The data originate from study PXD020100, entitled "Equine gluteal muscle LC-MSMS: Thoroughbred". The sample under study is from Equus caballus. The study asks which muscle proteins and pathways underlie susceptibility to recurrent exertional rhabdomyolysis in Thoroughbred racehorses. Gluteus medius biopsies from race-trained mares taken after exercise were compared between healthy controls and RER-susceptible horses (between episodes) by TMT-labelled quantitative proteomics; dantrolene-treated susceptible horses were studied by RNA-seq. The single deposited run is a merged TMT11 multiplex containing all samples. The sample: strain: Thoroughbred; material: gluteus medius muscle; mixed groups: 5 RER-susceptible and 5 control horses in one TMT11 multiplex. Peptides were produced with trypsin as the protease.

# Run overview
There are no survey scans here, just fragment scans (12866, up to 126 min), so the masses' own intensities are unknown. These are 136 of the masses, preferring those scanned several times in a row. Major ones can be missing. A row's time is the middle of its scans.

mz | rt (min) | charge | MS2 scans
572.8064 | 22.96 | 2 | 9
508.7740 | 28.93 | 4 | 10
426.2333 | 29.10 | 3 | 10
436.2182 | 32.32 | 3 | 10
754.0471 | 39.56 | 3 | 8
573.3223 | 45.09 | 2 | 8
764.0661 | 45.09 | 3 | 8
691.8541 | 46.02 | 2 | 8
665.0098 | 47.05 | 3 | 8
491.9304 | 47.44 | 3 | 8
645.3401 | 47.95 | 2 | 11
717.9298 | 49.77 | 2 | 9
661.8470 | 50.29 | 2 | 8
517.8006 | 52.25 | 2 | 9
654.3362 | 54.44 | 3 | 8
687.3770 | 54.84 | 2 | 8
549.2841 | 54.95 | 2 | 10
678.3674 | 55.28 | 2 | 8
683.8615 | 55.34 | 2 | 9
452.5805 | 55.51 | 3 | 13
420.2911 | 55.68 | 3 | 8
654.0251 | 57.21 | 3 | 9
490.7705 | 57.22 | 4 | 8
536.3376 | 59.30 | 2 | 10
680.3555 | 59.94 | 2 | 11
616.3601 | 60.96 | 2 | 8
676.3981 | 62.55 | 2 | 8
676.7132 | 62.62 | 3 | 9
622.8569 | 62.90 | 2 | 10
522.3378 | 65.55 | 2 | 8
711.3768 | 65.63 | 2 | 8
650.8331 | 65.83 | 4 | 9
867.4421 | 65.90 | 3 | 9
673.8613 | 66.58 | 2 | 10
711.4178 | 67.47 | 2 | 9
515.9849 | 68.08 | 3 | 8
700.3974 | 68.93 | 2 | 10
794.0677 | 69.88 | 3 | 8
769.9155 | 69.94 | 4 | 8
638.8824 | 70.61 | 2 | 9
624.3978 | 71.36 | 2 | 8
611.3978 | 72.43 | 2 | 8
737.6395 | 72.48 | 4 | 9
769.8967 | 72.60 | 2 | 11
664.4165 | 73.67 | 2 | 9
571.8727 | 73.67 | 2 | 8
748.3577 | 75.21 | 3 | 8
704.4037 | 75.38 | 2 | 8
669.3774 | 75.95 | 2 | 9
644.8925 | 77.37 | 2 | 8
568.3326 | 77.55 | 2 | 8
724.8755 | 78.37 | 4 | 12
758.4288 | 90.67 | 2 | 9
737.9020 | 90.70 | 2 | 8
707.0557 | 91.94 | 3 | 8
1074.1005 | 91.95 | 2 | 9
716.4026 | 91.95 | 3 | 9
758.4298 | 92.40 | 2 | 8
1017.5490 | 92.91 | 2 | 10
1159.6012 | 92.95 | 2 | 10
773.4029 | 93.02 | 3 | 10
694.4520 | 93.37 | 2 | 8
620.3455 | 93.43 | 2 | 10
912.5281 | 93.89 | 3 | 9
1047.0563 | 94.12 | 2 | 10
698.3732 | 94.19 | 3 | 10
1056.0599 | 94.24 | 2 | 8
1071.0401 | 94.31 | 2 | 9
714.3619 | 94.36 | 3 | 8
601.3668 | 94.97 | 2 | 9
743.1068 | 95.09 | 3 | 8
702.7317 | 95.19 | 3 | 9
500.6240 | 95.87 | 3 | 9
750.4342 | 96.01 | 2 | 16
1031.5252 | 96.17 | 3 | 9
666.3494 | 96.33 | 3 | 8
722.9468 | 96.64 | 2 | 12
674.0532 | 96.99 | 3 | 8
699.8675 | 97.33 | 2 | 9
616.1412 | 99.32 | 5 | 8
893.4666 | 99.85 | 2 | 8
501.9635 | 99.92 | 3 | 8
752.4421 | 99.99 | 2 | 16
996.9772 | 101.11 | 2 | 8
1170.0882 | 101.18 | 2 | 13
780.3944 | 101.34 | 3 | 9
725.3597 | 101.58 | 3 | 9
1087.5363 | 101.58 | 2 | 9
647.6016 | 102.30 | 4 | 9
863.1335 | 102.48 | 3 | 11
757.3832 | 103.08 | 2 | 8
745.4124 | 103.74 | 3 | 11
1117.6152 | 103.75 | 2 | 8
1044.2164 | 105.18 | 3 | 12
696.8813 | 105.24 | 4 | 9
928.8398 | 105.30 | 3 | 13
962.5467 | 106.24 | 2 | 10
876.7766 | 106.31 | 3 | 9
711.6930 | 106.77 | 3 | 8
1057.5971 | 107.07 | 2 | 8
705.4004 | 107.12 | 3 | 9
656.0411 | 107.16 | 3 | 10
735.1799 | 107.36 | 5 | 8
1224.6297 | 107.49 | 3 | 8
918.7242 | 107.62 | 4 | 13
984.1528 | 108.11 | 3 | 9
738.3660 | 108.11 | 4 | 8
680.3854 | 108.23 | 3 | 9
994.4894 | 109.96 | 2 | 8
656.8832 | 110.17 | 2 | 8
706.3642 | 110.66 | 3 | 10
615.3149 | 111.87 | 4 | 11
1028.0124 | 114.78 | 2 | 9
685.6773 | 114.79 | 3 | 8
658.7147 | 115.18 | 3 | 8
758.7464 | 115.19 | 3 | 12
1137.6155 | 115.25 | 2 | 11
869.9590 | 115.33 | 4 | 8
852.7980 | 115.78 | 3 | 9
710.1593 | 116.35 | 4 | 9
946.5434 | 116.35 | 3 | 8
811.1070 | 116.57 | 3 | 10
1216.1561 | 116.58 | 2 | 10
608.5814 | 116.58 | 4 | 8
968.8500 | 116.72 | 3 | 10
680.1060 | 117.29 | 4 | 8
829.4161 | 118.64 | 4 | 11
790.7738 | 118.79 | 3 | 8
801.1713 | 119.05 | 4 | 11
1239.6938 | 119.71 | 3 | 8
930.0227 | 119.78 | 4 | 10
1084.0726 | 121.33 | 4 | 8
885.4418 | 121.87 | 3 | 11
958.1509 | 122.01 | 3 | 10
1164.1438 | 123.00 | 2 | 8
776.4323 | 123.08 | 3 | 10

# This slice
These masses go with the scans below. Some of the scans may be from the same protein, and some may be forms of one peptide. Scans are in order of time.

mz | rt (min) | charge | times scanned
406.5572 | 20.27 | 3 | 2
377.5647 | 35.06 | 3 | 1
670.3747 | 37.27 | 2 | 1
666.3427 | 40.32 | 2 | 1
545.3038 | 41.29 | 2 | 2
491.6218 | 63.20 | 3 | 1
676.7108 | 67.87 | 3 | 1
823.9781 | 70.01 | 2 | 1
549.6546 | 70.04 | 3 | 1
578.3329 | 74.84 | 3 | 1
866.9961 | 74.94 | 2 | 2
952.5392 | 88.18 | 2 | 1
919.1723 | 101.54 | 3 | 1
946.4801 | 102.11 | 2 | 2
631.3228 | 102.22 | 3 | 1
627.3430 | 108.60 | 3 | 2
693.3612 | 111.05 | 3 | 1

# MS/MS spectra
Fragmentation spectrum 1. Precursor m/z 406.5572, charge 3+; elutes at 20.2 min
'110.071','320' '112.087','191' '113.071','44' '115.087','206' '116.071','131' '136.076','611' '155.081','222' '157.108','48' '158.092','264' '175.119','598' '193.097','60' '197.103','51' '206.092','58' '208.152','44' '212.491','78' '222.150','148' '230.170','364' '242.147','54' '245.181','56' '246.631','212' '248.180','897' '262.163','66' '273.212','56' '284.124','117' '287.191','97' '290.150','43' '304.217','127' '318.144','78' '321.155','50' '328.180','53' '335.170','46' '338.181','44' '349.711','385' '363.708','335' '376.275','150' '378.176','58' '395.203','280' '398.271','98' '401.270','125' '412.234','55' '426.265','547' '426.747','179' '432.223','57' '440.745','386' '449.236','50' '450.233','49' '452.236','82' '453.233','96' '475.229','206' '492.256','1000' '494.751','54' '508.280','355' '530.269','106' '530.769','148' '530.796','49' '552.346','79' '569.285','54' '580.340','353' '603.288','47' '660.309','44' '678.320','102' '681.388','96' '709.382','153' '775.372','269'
Assigned peaks: 175.119 y1 +R, 338.181 y2 +Y, 395.203 y3 +G, 492.256 y4 +P, 246.631 y4^2+, 678.320 y6 +GE, 775.372 y7 +P, 287.191 b1 +[+229.1629]-G, 222.150 b2^2+ +R, 363.708 b5^2+ +PGE, 412.234 b6^2+ +P, 440.745 b7^2+ +G, 157.108 y1-H2O, 158.092 y1-NH3, 321.155 y2-NH3, 378.176 y3-NH3, 475.229 y4-NH3, 603.288 y5-H2O, 660.309 y6-H2O, 426.265 b2-NH3, 262.163 b3-NH3^2+, 580.340 b4-NH3, 709.382 b5-NH3, 155.081 internal PG, 284.124 internal PGE, 318.144 internal PGY, 112.087 immonium R-NH3, 136.076 immonium Y, 230.170 whole tag
Sequence: [+229.1629]-GRPGEPGYR (prob. 99%)

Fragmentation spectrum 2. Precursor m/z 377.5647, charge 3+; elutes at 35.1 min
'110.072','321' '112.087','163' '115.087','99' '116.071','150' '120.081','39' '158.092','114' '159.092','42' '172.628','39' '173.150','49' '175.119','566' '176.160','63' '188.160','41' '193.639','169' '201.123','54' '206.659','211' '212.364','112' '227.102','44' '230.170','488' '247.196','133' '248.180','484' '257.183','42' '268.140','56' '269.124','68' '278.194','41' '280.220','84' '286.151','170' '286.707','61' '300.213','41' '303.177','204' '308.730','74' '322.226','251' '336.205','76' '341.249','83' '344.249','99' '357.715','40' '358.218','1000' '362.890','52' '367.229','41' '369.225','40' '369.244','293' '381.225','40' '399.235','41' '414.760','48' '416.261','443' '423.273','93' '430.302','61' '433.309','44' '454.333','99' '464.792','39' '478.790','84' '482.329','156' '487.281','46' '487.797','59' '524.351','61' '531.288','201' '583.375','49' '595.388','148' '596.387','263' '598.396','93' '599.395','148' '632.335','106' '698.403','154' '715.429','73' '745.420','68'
Assigned peaks: 175.119 y1 +R, 303.177 y2 +Q, 416.261 y3 +L, 531.288 y4 +D, 632.335 y5 +T, 745.420 y6 +L, 193.639 b1^2+ +[+229.1629]-R, 715.429 b4 +LTD, 358.218 b4^2+, 414.760 b5^2+ +L, 478.790 b6^2+ +Q, 158.092 y1-NH3, 286.151 y2-NH3, 399.235 y3-NH3, 482.329 b2-NH3, 583.375 b3-NH3, 698.403 b4-NH3, 112.087 immonium R-NH3, 230.170 whole tag
Sequence: [+229.1629]-RLTDLQR (prob. 99%)

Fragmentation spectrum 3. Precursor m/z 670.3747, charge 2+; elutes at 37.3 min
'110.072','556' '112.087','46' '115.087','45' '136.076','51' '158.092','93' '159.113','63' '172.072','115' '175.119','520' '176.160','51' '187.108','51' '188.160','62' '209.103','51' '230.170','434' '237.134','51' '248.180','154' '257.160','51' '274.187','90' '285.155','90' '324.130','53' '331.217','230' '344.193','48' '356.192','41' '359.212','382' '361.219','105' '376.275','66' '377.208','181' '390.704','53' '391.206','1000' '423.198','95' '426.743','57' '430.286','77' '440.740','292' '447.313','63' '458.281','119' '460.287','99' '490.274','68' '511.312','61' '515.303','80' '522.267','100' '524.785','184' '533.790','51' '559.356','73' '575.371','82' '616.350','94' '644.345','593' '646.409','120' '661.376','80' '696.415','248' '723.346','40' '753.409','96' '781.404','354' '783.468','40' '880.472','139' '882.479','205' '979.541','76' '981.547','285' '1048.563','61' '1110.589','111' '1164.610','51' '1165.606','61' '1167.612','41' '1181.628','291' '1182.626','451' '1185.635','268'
Assigned peaks: 175.119 y1 +R, 274.187 y2 +V, 361.219 y3 +S, 460.287 y4 +V, 559.356 y5 +V, 696.415 y6 +H, 882.479 y8 +GE, 981.547 y9 +V, 359.212 b1 +[+229.1629]-E, 458.281 b2 +V, 515.303 b3 +G, 644.345 b4 +E, 781.404 b5 +H, 391.206 b5^2+, 880.472 b6 +V, 440.740 b6^2+, 979.541 b7 +V, 490.274 b7^2+, 533.790 b8^2+ +S, 158.092 y1-NH3, 257.160 y2-NH3, 344.193 y3-NH3, 1048.563 b8-H2O, 524.785 b8-H2O^2+, 331.217 a1, 430.286 a2, 616.350 a4, 753.409 a5, 661.376 parent-H2O^2+, 159.113 internal VS-CO, 187.108 internal VS, 237.134 internal HV, 324.130 internal GEH, 423.198 internal VGEH, 110.072 immonium H, 112.087 immonium R-NH3, 230.170 whole tag
Sequence: [+229.1629]-EVGEHVVSVR (prob. 99%)

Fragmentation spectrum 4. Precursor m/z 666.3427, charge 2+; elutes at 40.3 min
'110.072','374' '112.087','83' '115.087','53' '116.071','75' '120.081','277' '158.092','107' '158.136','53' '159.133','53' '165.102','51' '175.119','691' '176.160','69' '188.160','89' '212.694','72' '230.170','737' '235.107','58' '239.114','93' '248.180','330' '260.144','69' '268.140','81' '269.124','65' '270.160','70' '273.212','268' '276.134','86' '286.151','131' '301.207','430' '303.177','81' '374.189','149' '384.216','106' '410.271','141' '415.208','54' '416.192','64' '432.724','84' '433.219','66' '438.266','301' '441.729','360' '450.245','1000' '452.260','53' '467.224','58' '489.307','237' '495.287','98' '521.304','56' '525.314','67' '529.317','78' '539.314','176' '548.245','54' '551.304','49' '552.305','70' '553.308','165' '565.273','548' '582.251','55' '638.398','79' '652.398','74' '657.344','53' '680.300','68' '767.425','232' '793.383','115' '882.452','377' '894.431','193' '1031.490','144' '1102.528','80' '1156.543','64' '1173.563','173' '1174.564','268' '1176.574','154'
Assigned peaks: 175.119 y1 +R, 303.177 y2 +Q, 450.245 y3 +F, 565.273 y4 +D, 680.300 y5 +D, 793.383 y6 +L, 894.431 y7 +T, 1031.490 y8 +H, 301.207 b1 +[+229.1629]-A, 438.266 b2 +H, 539.314 b3 +T, 652.398 b4 +L, 767.425 b5 +D, 384.216 b5^2+, 882.452 b6 +D, 441.729 b6^2+, 158.092 y1-NH3, 286.151 y2-NH3, 433.219 y3-NH3, 548.245 y4-NH3, 521.304 b3-H2O, 432.724 b6-H2O^2+, 273.212 a1, 410.271 a2, 657.344 parent-H2O^2+, 239.114 internal HT, 276.134 internal FQ, 467.224 internal HTLD, 110.072 immonium H, 112.087 immonium R-NH3, 120.081 immonium F, 230.170 whole tag
Sequence: [+229.1629]-AHTLDDFQR (prob. 99%)

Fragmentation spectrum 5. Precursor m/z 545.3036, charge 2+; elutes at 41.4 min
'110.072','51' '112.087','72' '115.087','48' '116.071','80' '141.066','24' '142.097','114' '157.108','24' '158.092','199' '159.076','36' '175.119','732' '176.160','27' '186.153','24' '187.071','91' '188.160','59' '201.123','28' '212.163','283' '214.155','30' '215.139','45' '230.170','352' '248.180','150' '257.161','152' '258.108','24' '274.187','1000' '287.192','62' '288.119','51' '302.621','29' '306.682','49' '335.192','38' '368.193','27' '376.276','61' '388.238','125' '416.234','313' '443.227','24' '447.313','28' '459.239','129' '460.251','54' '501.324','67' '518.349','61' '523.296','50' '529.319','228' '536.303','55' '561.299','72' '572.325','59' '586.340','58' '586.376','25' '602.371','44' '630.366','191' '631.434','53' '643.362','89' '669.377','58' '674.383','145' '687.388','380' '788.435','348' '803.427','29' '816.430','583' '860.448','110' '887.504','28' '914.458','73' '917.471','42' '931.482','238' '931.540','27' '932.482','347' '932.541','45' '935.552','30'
Assigned peaks: 175.119 y1 +R, 274.187 y2 +V, 460.251 y4 +GE, 561.299 y5 +T, 674.383 y6 +L, 803.427 y7 +E, 287.192 b1 +[+229.1629]-G, 416.234 b2 +E, 529.319 b3 +L, 630.366 b4 +T, 687.388 b5 +G, 816.430 b6 +E, 157.108 y1-H2O, 158.092 y1-NH3, 257.161 y2-NH3, 443.227 y4-NH3, 669.377 b5-H2O, 388.238 a2, 501.324 a3, 602.371 a4, 788.435 a6, 536.303 parent-H2O^2+, 141.066 internal TG-H2O, 159.076 internal TG, 187.071 internal GE, 215.139 internal LT, 288.119 internal TGE, 112.087 immonium R-NH3, 230.170 whole tag
Sequence: [+229.1629]-GELTGEVR (prob. 80%); alternatively [+229.1629]-GEITGEVR (prob. 15%)

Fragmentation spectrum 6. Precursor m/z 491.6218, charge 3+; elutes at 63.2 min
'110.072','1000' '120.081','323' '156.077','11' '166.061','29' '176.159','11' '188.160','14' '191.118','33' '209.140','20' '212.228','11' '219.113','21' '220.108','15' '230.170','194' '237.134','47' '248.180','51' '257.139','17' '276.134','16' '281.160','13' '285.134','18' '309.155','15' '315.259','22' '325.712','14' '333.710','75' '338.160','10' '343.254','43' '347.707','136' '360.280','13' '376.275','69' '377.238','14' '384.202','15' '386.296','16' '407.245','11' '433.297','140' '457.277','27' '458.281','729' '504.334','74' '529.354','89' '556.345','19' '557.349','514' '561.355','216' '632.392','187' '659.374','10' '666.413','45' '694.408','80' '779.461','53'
Assigned peaks: 376.275 y1 +K[+229.1629], 433.297 y2 +G, 504.334 y3 +A, 561.355 y4 +G, 632.392 y5 +A, 779.461 y6 +F, 343.254 b1 +[+229.1629]-L, 458.281 b2 +D, 557.349 b3 +V, 694.408 b4 +H, 347.707 b4^2+, 315.259 a1, 529.354 a3, 666.413 a4, 191.118 internal FA-CO, 209.140 internal VH-CO, 219.113 internal FA, 237.134 internal VH, 257.139 internal HF-CO, 276.134 internal FAG, 285.134 internal HF, 384.202 internal VHF, 110.072 immonium H, 120.081 immonium F, 230.170 whole tag
Sequence: [+229.1629]-LDVHFAGAGK[+229.1629] (prob. 99%)

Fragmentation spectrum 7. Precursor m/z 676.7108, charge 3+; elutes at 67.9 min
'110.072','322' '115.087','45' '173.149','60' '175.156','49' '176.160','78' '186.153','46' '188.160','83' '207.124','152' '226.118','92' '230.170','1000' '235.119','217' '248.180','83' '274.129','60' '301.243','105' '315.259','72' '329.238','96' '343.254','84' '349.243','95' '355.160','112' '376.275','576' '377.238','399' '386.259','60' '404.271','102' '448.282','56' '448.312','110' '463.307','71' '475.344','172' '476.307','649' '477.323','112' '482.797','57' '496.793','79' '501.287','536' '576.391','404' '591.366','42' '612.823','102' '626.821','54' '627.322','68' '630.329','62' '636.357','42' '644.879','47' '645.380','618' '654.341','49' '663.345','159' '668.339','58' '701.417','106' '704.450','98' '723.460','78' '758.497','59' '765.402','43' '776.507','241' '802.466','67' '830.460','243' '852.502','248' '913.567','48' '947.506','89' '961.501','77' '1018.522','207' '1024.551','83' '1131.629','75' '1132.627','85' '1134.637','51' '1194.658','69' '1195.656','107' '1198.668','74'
Assigned peaks: 376.275 y1 +K[+229.1629], 475.344 y2 +V, 576.391 y3 +T, 776.507 y5 +TV, 913.567 y6 +H, 377.238 b1 +[+229.1629]-F, 476.307 b2 +V, 701.417 b4 +PQ, 830.460 b5 +E, 961.501 b6 +M, 1018.522 b7 +G, 626.821 b9^2+ +PH, 758.497 y5-H2O, 448.282 y6-H2O^2+, 668.339 b10-H2O^2+, 349.243 a1, 448.312 a2, 802.466 a5, 207.124 internal PH-CO, 226.118 internal PQ, 235.119 internal PH, 355.160 internal PQE, 110.072 immonium H, 230.170 whole tag, 627.322 b9^2+ M+1
Sequence: [+229.1629]-FVPQEMGPHTVTVK[+229.1629] (prob. 99%)

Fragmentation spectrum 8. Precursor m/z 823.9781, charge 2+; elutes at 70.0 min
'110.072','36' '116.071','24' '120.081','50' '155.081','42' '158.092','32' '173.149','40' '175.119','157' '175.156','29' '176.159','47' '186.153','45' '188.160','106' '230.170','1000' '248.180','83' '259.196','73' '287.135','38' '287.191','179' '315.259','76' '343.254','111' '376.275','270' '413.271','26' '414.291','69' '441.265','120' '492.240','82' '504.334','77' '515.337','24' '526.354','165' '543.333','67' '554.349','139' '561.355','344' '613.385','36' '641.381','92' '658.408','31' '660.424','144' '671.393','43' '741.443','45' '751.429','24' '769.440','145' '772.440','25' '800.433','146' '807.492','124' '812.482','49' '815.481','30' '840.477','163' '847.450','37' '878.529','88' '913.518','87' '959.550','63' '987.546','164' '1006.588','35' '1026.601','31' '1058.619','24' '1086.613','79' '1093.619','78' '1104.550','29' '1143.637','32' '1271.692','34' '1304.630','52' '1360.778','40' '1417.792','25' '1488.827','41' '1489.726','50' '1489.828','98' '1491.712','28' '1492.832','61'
Assigned peaks: 376.275 y1 +K[+229.1629], 504.334 y2 +Q, 561.355 y3 +G, 660.424 y4 +V, 807.492 y5 +F, 878.529 y6 +A, 1006.588 y7 +Q, 1093.619 y8 +S, 1360.778 y11 +PGL, 287.191 b1 +[+229.1629]-G, 441.265 b3 +PG, 554.349 b4 +L, 641.381 b5 +S, 769.440 b6 +Q, 840.477 b7 +A, 987.546 b8 +F, 1086.613 b9 +V, 1143.637 b10 +G, 1271.692 b11 +Q, 751.429 b6-H2O, 259.196 a1, 413.271 a3, 526.354 a4, 613.385 a5, 741.443 a6, 812.482 a7, 959.550 a8, 1058.619 a9, 155.081 internal PG, 287.135 internal SQA, 120.081 immonium F, 230.170 whole tag
Sequence: [+229.1629]-GPGLSQAFVGQK[+229.1629] (prob. 99%)
Likely interfering peptide: [+229.1629]-LAEQELIETSER [z=2] - 175.119 y1, 414.291 b2, 492.240 y4, 543.333 b3, 671.393 b4, 800.433 b5, 847.450 y7, 913.518 b6, 1026.601 b7, 1104.550 y9, 1304.630 y11

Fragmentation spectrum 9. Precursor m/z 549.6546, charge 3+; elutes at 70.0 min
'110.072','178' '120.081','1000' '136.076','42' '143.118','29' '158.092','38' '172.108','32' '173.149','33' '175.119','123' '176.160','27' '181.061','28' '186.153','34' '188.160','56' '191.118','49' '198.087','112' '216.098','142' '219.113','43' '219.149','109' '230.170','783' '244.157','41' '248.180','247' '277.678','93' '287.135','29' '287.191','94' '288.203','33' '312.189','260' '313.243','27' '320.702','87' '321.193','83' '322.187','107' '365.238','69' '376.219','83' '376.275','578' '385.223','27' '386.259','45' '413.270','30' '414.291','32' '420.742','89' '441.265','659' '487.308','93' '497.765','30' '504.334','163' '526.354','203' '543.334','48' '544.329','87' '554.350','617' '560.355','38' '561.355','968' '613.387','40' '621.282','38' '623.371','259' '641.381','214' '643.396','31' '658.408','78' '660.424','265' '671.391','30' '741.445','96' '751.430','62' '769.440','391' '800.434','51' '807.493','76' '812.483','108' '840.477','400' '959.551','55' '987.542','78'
The same neutral mass as scan 8, at another charge and at about the same time. The peaks in common include scan 8's b6, b7, b8, y1, y2, y3, y4 and y5.
Assigned peaks: 376.275 y1 +K[+229.1629], 504.334 y2 +Q, 561.355 y3 +G, 660.424 y4 +V, 807.493 y5 +F, 287.191 b1 +[+229.1629]-G, 441.265 b3 +PG, 554.350 b4 +L, 641.381 b5 +S, 769.440 b6 +Q, 840.477 b7 +A, 987.542 b8 +F, 487.308 y2-NH3, 244.157 y2-NH3^2+, 544.329 y3-NH3, 643.396 y4-NH3, 623.371 b5-H2O, 751.430 b6-H2O, 413.270 a3, 526.354 a4, 613.387 a5, 741.445 a6, 812.483 a7, 959.551 a8, 191.118 internal AF-CO, 198.087 internal SQ-H2O, 216.098 internal SQ, 219.113 internal AF, 287.135 internal SQA, 120.081 immonium F, 230.170 whole tag
Sequence: [+229.1629]-GPGLSQAFVGQK[+229.1629] (prob. 99%)
Likely interfering peptide: [+229.1629]-LAEQELIETSER [z=3] - 175.119 y1, 414.291 b2, 543.334 b3, 621.282 y5, 671.391 b4, 800.434 b5

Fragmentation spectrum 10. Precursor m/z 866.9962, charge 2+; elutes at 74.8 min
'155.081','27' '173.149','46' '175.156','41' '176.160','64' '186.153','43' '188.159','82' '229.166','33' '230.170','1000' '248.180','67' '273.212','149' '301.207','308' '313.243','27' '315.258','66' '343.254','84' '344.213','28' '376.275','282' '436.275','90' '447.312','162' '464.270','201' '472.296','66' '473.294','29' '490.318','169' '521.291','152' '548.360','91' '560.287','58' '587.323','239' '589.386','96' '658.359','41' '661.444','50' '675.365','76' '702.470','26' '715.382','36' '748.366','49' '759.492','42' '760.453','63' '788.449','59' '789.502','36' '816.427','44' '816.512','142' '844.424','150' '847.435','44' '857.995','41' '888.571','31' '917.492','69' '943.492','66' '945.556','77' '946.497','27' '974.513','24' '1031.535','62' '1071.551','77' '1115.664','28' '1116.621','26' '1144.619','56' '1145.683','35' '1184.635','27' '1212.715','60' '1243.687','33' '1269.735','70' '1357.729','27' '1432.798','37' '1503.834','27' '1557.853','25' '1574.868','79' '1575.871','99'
Assigned peaks: 376.275 y1 +K[+229.1629], 490.318 y2 +N, 589.386 y3 +V, 702.470 y4 +L, 759.492 y5 +G, 816.512 y6 +G, 945.556 y7 +E, 1115.664 y9 +GL, 1212.715 y10 +P, 1269.735 y11 +G, 1432.798 y12 +Y, 301.207 b1 +[+229.1629]-A, 464.270 b2 +Y, 521.291 b3 +G, 675.365 b5 +PG, 788.449 b6 +L, 917.492 b7 +E, 974.513 b8 +G, 1031.535 b9 +G, 1144.619 b10 +L, 1243.687 b11 +V, 1357.729 b12 +N, 473.294 y2-NH3, 273.212 a1, 436.275 a2, 760.453 a6, 1116.621 a10, 857.995 parent-H2O^2+, 155.081 internal GP, 230.170 whole tag
Sequence: [+229.1629]-AYGPGLEGGLVNK[+229.1629] (prob. 99%)

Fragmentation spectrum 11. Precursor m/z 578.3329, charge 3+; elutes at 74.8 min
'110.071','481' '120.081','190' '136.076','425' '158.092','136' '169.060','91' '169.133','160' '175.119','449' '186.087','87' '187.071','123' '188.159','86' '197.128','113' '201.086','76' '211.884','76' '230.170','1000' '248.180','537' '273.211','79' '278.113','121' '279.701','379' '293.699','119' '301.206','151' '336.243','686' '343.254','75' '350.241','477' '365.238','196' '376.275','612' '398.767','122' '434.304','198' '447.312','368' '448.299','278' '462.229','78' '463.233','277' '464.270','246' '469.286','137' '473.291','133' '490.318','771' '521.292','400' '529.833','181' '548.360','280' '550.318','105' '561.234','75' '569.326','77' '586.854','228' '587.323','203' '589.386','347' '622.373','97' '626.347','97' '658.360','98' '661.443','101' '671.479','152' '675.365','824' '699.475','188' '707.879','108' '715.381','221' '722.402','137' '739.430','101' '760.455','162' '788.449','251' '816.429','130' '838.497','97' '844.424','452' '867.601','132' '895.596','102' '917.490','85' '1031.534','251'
The same neutral mass as scan 10, in a different charge state and at about the same time. Recurring here: scan 10's b3, b5, b6, b7, b9, y1, y2 and y3.
Assigned peaks: 376.275 y1 +K[+229.1629], 490.318 y2 +N, 589.386 y3 +V, 301.206 b1 +[+229.1629]-A, 464.270 b2 +Y, 521.292 b3 +G, 675.365 b5 +PG, 788.449 b6 +L, 917.490 b7 +E, 1031.534 b9 +GG, 273.211 a1, 760.455 a6, 136.076 immonium Y, 230.170 whole tag
Sequence: [+229.1629]-AYGPGLEGGLVNK[+229.1629] (prob. 99%)

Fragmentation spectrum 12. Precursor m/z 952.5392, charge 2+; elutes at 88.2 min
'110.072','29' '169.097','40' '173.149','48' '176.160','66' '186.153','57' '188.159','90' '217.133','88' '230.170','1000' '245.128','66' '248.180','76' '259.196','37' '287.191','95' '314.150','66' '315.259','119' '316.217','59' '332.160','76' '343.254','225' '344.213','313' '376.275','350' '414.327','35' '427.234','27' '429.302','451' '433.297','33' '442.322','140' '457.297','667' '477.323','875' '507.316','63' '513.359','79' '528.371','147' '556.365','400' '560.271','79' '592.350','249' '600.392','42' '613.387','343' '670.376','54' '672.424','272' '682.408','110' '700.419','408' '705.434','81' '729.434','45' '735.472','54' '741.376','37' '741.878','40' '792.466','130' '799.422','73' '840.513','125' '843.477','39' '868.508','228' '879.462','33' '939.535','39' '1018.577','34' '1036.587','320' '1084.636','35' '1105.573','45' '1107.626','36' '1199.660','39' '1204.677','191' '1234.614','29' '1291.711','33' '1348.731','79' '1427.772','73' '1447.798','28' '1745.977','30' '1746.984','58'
Assigned peaks: 376.275 y1 +K[+229.1629], 477.323 y2 +T, 592.350 y3 +D, 705.434 y4 +I, 792.466 y5 +S, 939.535 y6 +F, 1036.587 y7 +P, 1107.626 y8 +A, 1204.677 y9 +P, 1291.711 y10 +S, 1348.731 y11 +G, 1447.798 y12 +V, 287.191 b1 +[+229.1629]-G, 344.213 b2 +G, 457.297 b3 +L, 556.365 b4 +V, 613.387 b5 +G, 700.419 b6 +S, 868.508 b8 +PA, 1199.660 b11 +PFS, 1427.772 b13 +ID, 1018.577 y7-H2O, 682.408 b6-H2O, 259.196 a1, 316.217 a2, 429.302 a3, 528.371 a4, 672.424 a6, 840.513 a8, 169.097 internal PA, 217.133 internal PF-CO, 245.128 internal PF, 314.150 internal PFS-H2O, 332.160 internal PFS, 560.271 internal PFSID, 230.170 whole tag
Sequence: [+229.1629]-GGLVGSPAPFSIDTK[+229.1629] (prob. 99%)
Likely interfering peptide: [+229.1629]-LVASENFDEYMK[+229.1629] [z=2] - 442.322 b2, 507.316 y2, 513.359 b3, 600.392 b4, 670.376 y3, 729.434 b5, 799.422 y4, 843.477 b6, 1105.573 b8, 1234.614 b9

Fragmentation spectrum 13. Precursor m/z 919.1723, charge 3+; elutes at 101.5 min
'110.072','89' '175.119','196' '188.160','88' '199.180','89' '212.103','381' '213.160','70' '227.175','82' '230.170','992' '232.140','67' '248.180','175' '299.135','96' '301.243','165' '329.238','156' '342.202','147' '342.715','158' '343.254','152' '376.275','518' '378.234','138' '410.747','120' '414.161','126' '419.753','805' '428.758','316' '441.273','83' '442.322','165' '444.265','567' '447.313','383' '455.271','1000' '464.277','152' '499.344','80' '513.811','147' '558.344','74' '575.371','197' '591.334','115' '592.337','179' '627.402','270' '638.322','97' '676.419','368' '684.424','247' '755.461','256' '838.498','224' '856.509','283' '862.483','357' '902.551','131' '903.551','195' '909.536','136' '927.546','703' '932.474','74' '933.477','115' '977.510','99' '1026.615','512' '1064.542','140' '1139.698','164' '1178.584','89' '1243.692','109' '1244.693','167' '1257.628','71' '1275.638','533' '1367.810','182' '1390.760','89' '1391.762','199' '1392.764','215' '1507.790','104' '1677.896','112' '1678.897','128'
Assigned peaks: 376.275 y1 +K[+229.1629], 447.313 y2 +A, 575.371 y3 +Q, 676.419 y4 +T, 862.483 y6 +GE, 977.510 y7 +D, 1064.542 y8 +S, 1178.584 y9 +N, 1275.638 y10 +P, 638.322 y10^2+, 343.254 b1 +[+229.1629]-L, 442.322 b2 +V, 499.344 b3 +G, 627.402 b4 +Q, 684.424 b5 +G, 755.461 b6 +A, 856.509 b7 +T, 927.546 b8 +A, 1026.615 b9 +V, 1139.698 b10 +L, 1367.810 b12 +LD, 558.344 y3-NH3, 1257.628 y10-H2O, 838.498 b7-H2O, 909.536 b8-H2O, 199.180 internal LL-CO, 212.103 internal PN, 213.160 internal VL, 227.175 internal LL, 299.135 internal PNS, 342.202 internal LLD, 414.161 internal PNSD, 441.273 internal VLLD, 230.170 whole tag
Sequence: [+229.1629]-LVGQGATAVLLDLPNSDGETQAK[+229.1629] (prob. 99%)

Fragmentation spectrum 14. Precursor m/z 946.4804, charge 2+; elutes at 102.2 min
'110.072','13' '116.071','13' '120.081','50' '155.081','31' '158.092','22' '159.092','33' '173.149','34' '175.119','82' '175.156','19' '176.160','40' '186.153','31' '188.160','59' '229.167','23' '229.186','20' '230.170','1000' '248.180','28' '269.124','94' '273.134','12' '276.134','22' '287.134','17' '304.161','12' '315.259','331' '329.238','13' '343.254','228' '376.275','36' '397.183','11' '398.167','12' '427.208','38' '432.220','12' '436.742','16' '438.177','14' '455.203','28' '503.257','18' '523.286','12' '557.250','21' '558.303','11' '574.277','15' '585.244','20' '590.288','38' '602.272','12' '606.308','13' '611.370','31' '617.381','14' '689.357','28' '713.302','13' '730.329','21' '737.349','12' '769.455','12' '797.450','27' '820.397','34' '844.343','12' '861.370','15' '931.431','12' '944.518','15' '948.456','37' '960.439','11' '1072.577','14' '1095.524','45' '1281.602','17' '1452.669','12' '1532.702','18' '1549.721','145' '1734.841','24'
Assigned peaks: 175.119 y1 +R, 304.161 y2 +E, 432.220 y3 +Q, 503.257 y4 +A, 590.288 y5 +S, 689.357 y6 +V, 820.397 y7 +M, 948.456 y8 +Q, 1095.524 y9 +F, 1281.602 y10 +W, 1452.669 y12 +GN, 1549.721 y13 +P, 343.254 b1 +[+229.1629]-I, 611.370 b4 +PGN, 797.450 b5 +W, 944.518 b6 +F, 1072.577 b7 +Q, 158.092 y1-NH3, 287.134 y2-NH3, 931.431 y8-NH3, 1532.702 y13-NH3, 315.259 a1, 769.455 a5, 155.081 internal PG, 269.124 internal PGN, 276.134 internal FQ, 455.203 internal PGNW, 602.272 internal PGNWF, 730.329 internal PGNWFQ, 120.081 immonium F, 159.092 immonium W, 230.170 whole tag
Sequence: [+229.1629]-IPGNWFQMVSAQER (prob. 99%)

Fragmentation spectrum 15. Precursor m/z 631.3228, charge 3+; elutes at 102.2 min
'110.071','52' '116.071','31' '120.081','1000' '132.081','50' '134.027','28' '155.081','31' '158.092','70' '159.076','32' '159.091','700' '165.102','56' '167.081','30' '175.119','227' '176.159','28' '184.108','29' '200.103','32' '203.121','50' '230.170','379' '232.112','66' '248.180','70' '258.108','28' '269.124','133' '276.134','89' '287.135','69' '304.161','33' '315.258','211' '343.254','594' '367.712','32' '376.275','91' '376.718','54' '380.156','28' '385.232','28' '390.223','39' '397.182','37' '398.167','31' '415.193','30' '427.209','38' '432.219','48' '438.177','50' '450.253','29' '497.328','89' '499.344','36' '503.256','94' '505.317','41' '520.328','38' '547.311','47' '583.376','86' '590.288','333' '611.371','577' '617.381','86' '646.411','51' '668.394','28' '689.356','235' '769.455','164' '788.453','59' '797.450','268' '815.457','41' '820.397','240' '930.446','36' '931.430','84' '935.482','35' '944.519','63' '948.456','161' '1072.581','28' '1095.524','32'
Same neutral mass as scan 14, at another charge and at about the same time. Recurring here: scan 14's y2, y3, y4, y5, y6, y7, y8 and y9.
Assigned peaks: 175.119 y1 +R, 304.161 y2 +E, 432.219 y3 +Q, 503.256 y4 +A, 590.288 y5 +S, 689.356 y6 +V, 820.397 y7 +M, 948.456 y8 +Q, 1095.524 y9 +F, 343.254 b1 +[+229.1629]-I, 497.328 b3 +PG, 611.371 b4 +N, 797.450 b5 +W, 944.519 b6 +F, 1072.581 b7 +Q, 158.092 y1-NH3, 287.135 y2-NH3, 415.193 y3-NH3, 930.446 y8-H2O, 931.430 y8-NH3, 315.258 a1, 583.376 a4, 769.455 a5, 155.081 internal PG, 159.076 internal SA, 200.103 internal AQ, 258.108 internal QE, 269.124 internal PGN, 276.134 internal FQ, 120.081 immonium F, 159.091 immonium W, 230.170 whole tag
Sequence: [+229.1629]-IPGNWFQMVSAQER (prob. 99%)

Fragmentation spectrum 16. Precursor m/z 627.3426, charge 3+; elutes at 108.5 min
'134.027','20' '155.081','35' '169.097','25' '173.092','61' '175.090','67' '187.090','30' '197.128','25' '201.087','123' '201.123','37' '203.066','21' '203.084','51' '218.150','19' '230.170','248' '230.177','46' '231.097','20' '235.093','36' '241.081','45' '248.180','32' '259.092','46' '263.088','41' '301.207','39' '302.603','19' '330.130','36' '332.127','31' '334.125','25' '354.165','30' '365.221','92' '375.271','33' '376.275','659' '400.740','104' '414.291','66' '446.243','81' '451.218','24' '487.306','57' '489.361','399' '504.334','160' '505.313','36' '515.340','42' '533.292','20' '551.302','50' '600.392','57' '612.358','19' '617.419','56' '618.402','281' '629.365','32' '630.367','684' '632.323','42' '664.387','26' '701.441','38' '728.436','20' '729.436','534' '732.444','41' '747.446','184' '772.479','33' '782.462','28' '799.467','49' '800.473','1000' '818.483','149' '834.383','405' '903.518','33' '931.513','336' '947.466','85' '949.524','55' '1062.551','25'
Assigned peaks: 376.275 y1 +K[+229.1629], 504.334 y2 +Q, 617.419 y3 +L, 732.444 y4 +D, 446.243 b2 +[+229.1629]-SE, 632.323 b3 +W, 834.383 b5 +SD, 947.466 b6 +L, 487.306 y2-NH3, 600.392 y3-NH3, 230.170 whole tag
Sequence: [+229.1629]-SEWSDLLSDLQK[+229.1629] at M+1 (prob. 90%)

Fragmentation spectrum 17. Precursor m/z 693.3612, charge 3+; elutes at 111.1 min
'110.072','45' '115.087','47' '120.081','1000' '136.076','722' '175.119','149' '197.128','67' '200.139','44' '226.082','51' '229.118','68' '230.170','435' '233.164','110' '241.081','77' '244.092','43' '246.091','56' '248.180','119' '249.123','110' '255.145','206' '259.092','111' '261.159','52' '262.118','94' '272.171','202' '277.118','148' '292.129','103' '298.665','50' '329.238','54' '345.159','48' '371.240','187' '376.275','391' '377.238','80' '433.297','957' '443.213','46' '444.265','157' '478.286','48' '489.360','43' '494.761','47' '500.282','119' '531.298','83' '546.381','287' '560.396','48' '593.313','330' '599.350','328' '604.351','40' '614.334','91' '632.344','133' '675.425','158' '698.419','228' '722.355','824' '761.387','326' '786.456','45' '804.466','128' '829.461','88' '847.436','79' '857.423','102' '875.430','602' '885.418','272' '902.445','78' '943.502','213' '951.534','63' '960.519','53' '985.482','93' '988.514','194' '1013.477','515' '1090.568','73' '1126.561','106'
Assigned peaks: 175.119 y1 +R, 272.171 y2 +P, 371.240 y3 +V, 500.282 y4 +E, 599.350 y5 +V, 698.419 y6 +V, 829.461 y7 +M, 943.502 y8 +N, 1090.568 y9 +F, 329.238 b1 +[+229.1629]-V, 444.265 b2 +D, 531.298 b3 +S, 632.344 b4 +T, 761.387 b5 +E, 875.430 b6 +N, 988.514 b7 +L, 255.145 y2-NH3, 614.334 b4-H2O, 857.423 b6-H2O, 604.351 a4, 847.436 a6, 960.519 a7, 345.159 internal NMV, 120.081 immonium F, 230.170 whole tag
Sequence: [+229.1629]-VDSTENLFNMVVEVPR (prob. 99%)

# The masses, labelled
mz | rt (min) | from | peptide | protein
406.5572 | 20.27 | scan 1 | [+229.1629]-GRPGEPGYR | PPA2
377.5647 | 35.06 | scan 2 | [+229.1629]-RLTDLQR | FLNC
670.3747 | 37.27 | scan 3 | [+229.1629]-EVGEHVVSVR | FLNC
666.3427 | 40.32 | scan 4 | [+229.1629]-AHTLDDFQR | SMC1A
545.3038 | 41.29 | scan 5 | [+229.1629]-GELTGEVR (I or L uncertain) | FLNC
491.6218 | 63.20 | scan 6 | [+229.1629]-LDVHFAGAGK[+229.1629] | FLNC
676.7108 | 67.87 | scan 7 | [+229.1629]-FVPQEMGPHTVTVK[+229.1629] | FLNC
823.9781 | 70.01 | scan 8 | [+229.1629]-GPGLSQAFVGQK[+229.1629] | FLNC
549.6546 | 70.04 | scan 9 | [+229.1629]-GPGLSQAFVGQK[+229.1629] | FLNC
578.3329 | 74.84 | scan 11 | [+229.1629]-AYGPGLEGGLVNK[+229.1629] | FLNC
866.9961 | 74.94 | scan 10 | [+229.1629]-AYGPGLEGGLVNK[+229.1629] | FLNC
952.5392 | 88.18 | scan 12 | [+229.1629]-GGLVGSPAPFSIDTK[+229.1629] | FLNC
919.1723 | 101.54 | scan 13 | [+229.1629]-LVGQGATAVLLDLPNSDGETQAK[+229.1629] | SMC1A
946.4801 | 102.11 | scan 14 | [+229.1629]-IPGNWFQMVSAQER | FLNC
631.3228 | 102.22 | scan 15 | [+229.1629]-IPGNWFQMVSAQER | FLNC
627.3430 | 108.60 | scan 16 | [+229.1629]-SEWSDLLSDLQK[+229.1629] at M+1 | PFKM
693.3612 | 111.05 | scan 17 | [+229.1629]-VDSTENLFNMVVEVPR | PPA2

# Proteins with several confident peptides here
- Scans 1 and 17: 2 peptides of inorganic diphosphatase (PPA2, A0A3Q2I8U5). These scans cover residues 38-46 and 67-82 of its 330 residues.
- Scans 2, 3, 5, 6, 7, 8, 9, 10, 11, 12, 14 and 15: 9 peptides of Filamin C (FLNC, A0A3Q2HZB0). These scans cover residues 233-239, 1100-1109, 1272-1286, 1553-1565, 1961-1968, 2174-2183, 2325-2338, 2443-2456 and 2807-2818 of its 2890 residues.
- Scans 4 and 13: 2 peptides of Structural maintenance of chromosomes protein (SMC1A, A0A5F5PWV0). These scans cover residues 30-52 and 108-116 of its 1395 residues.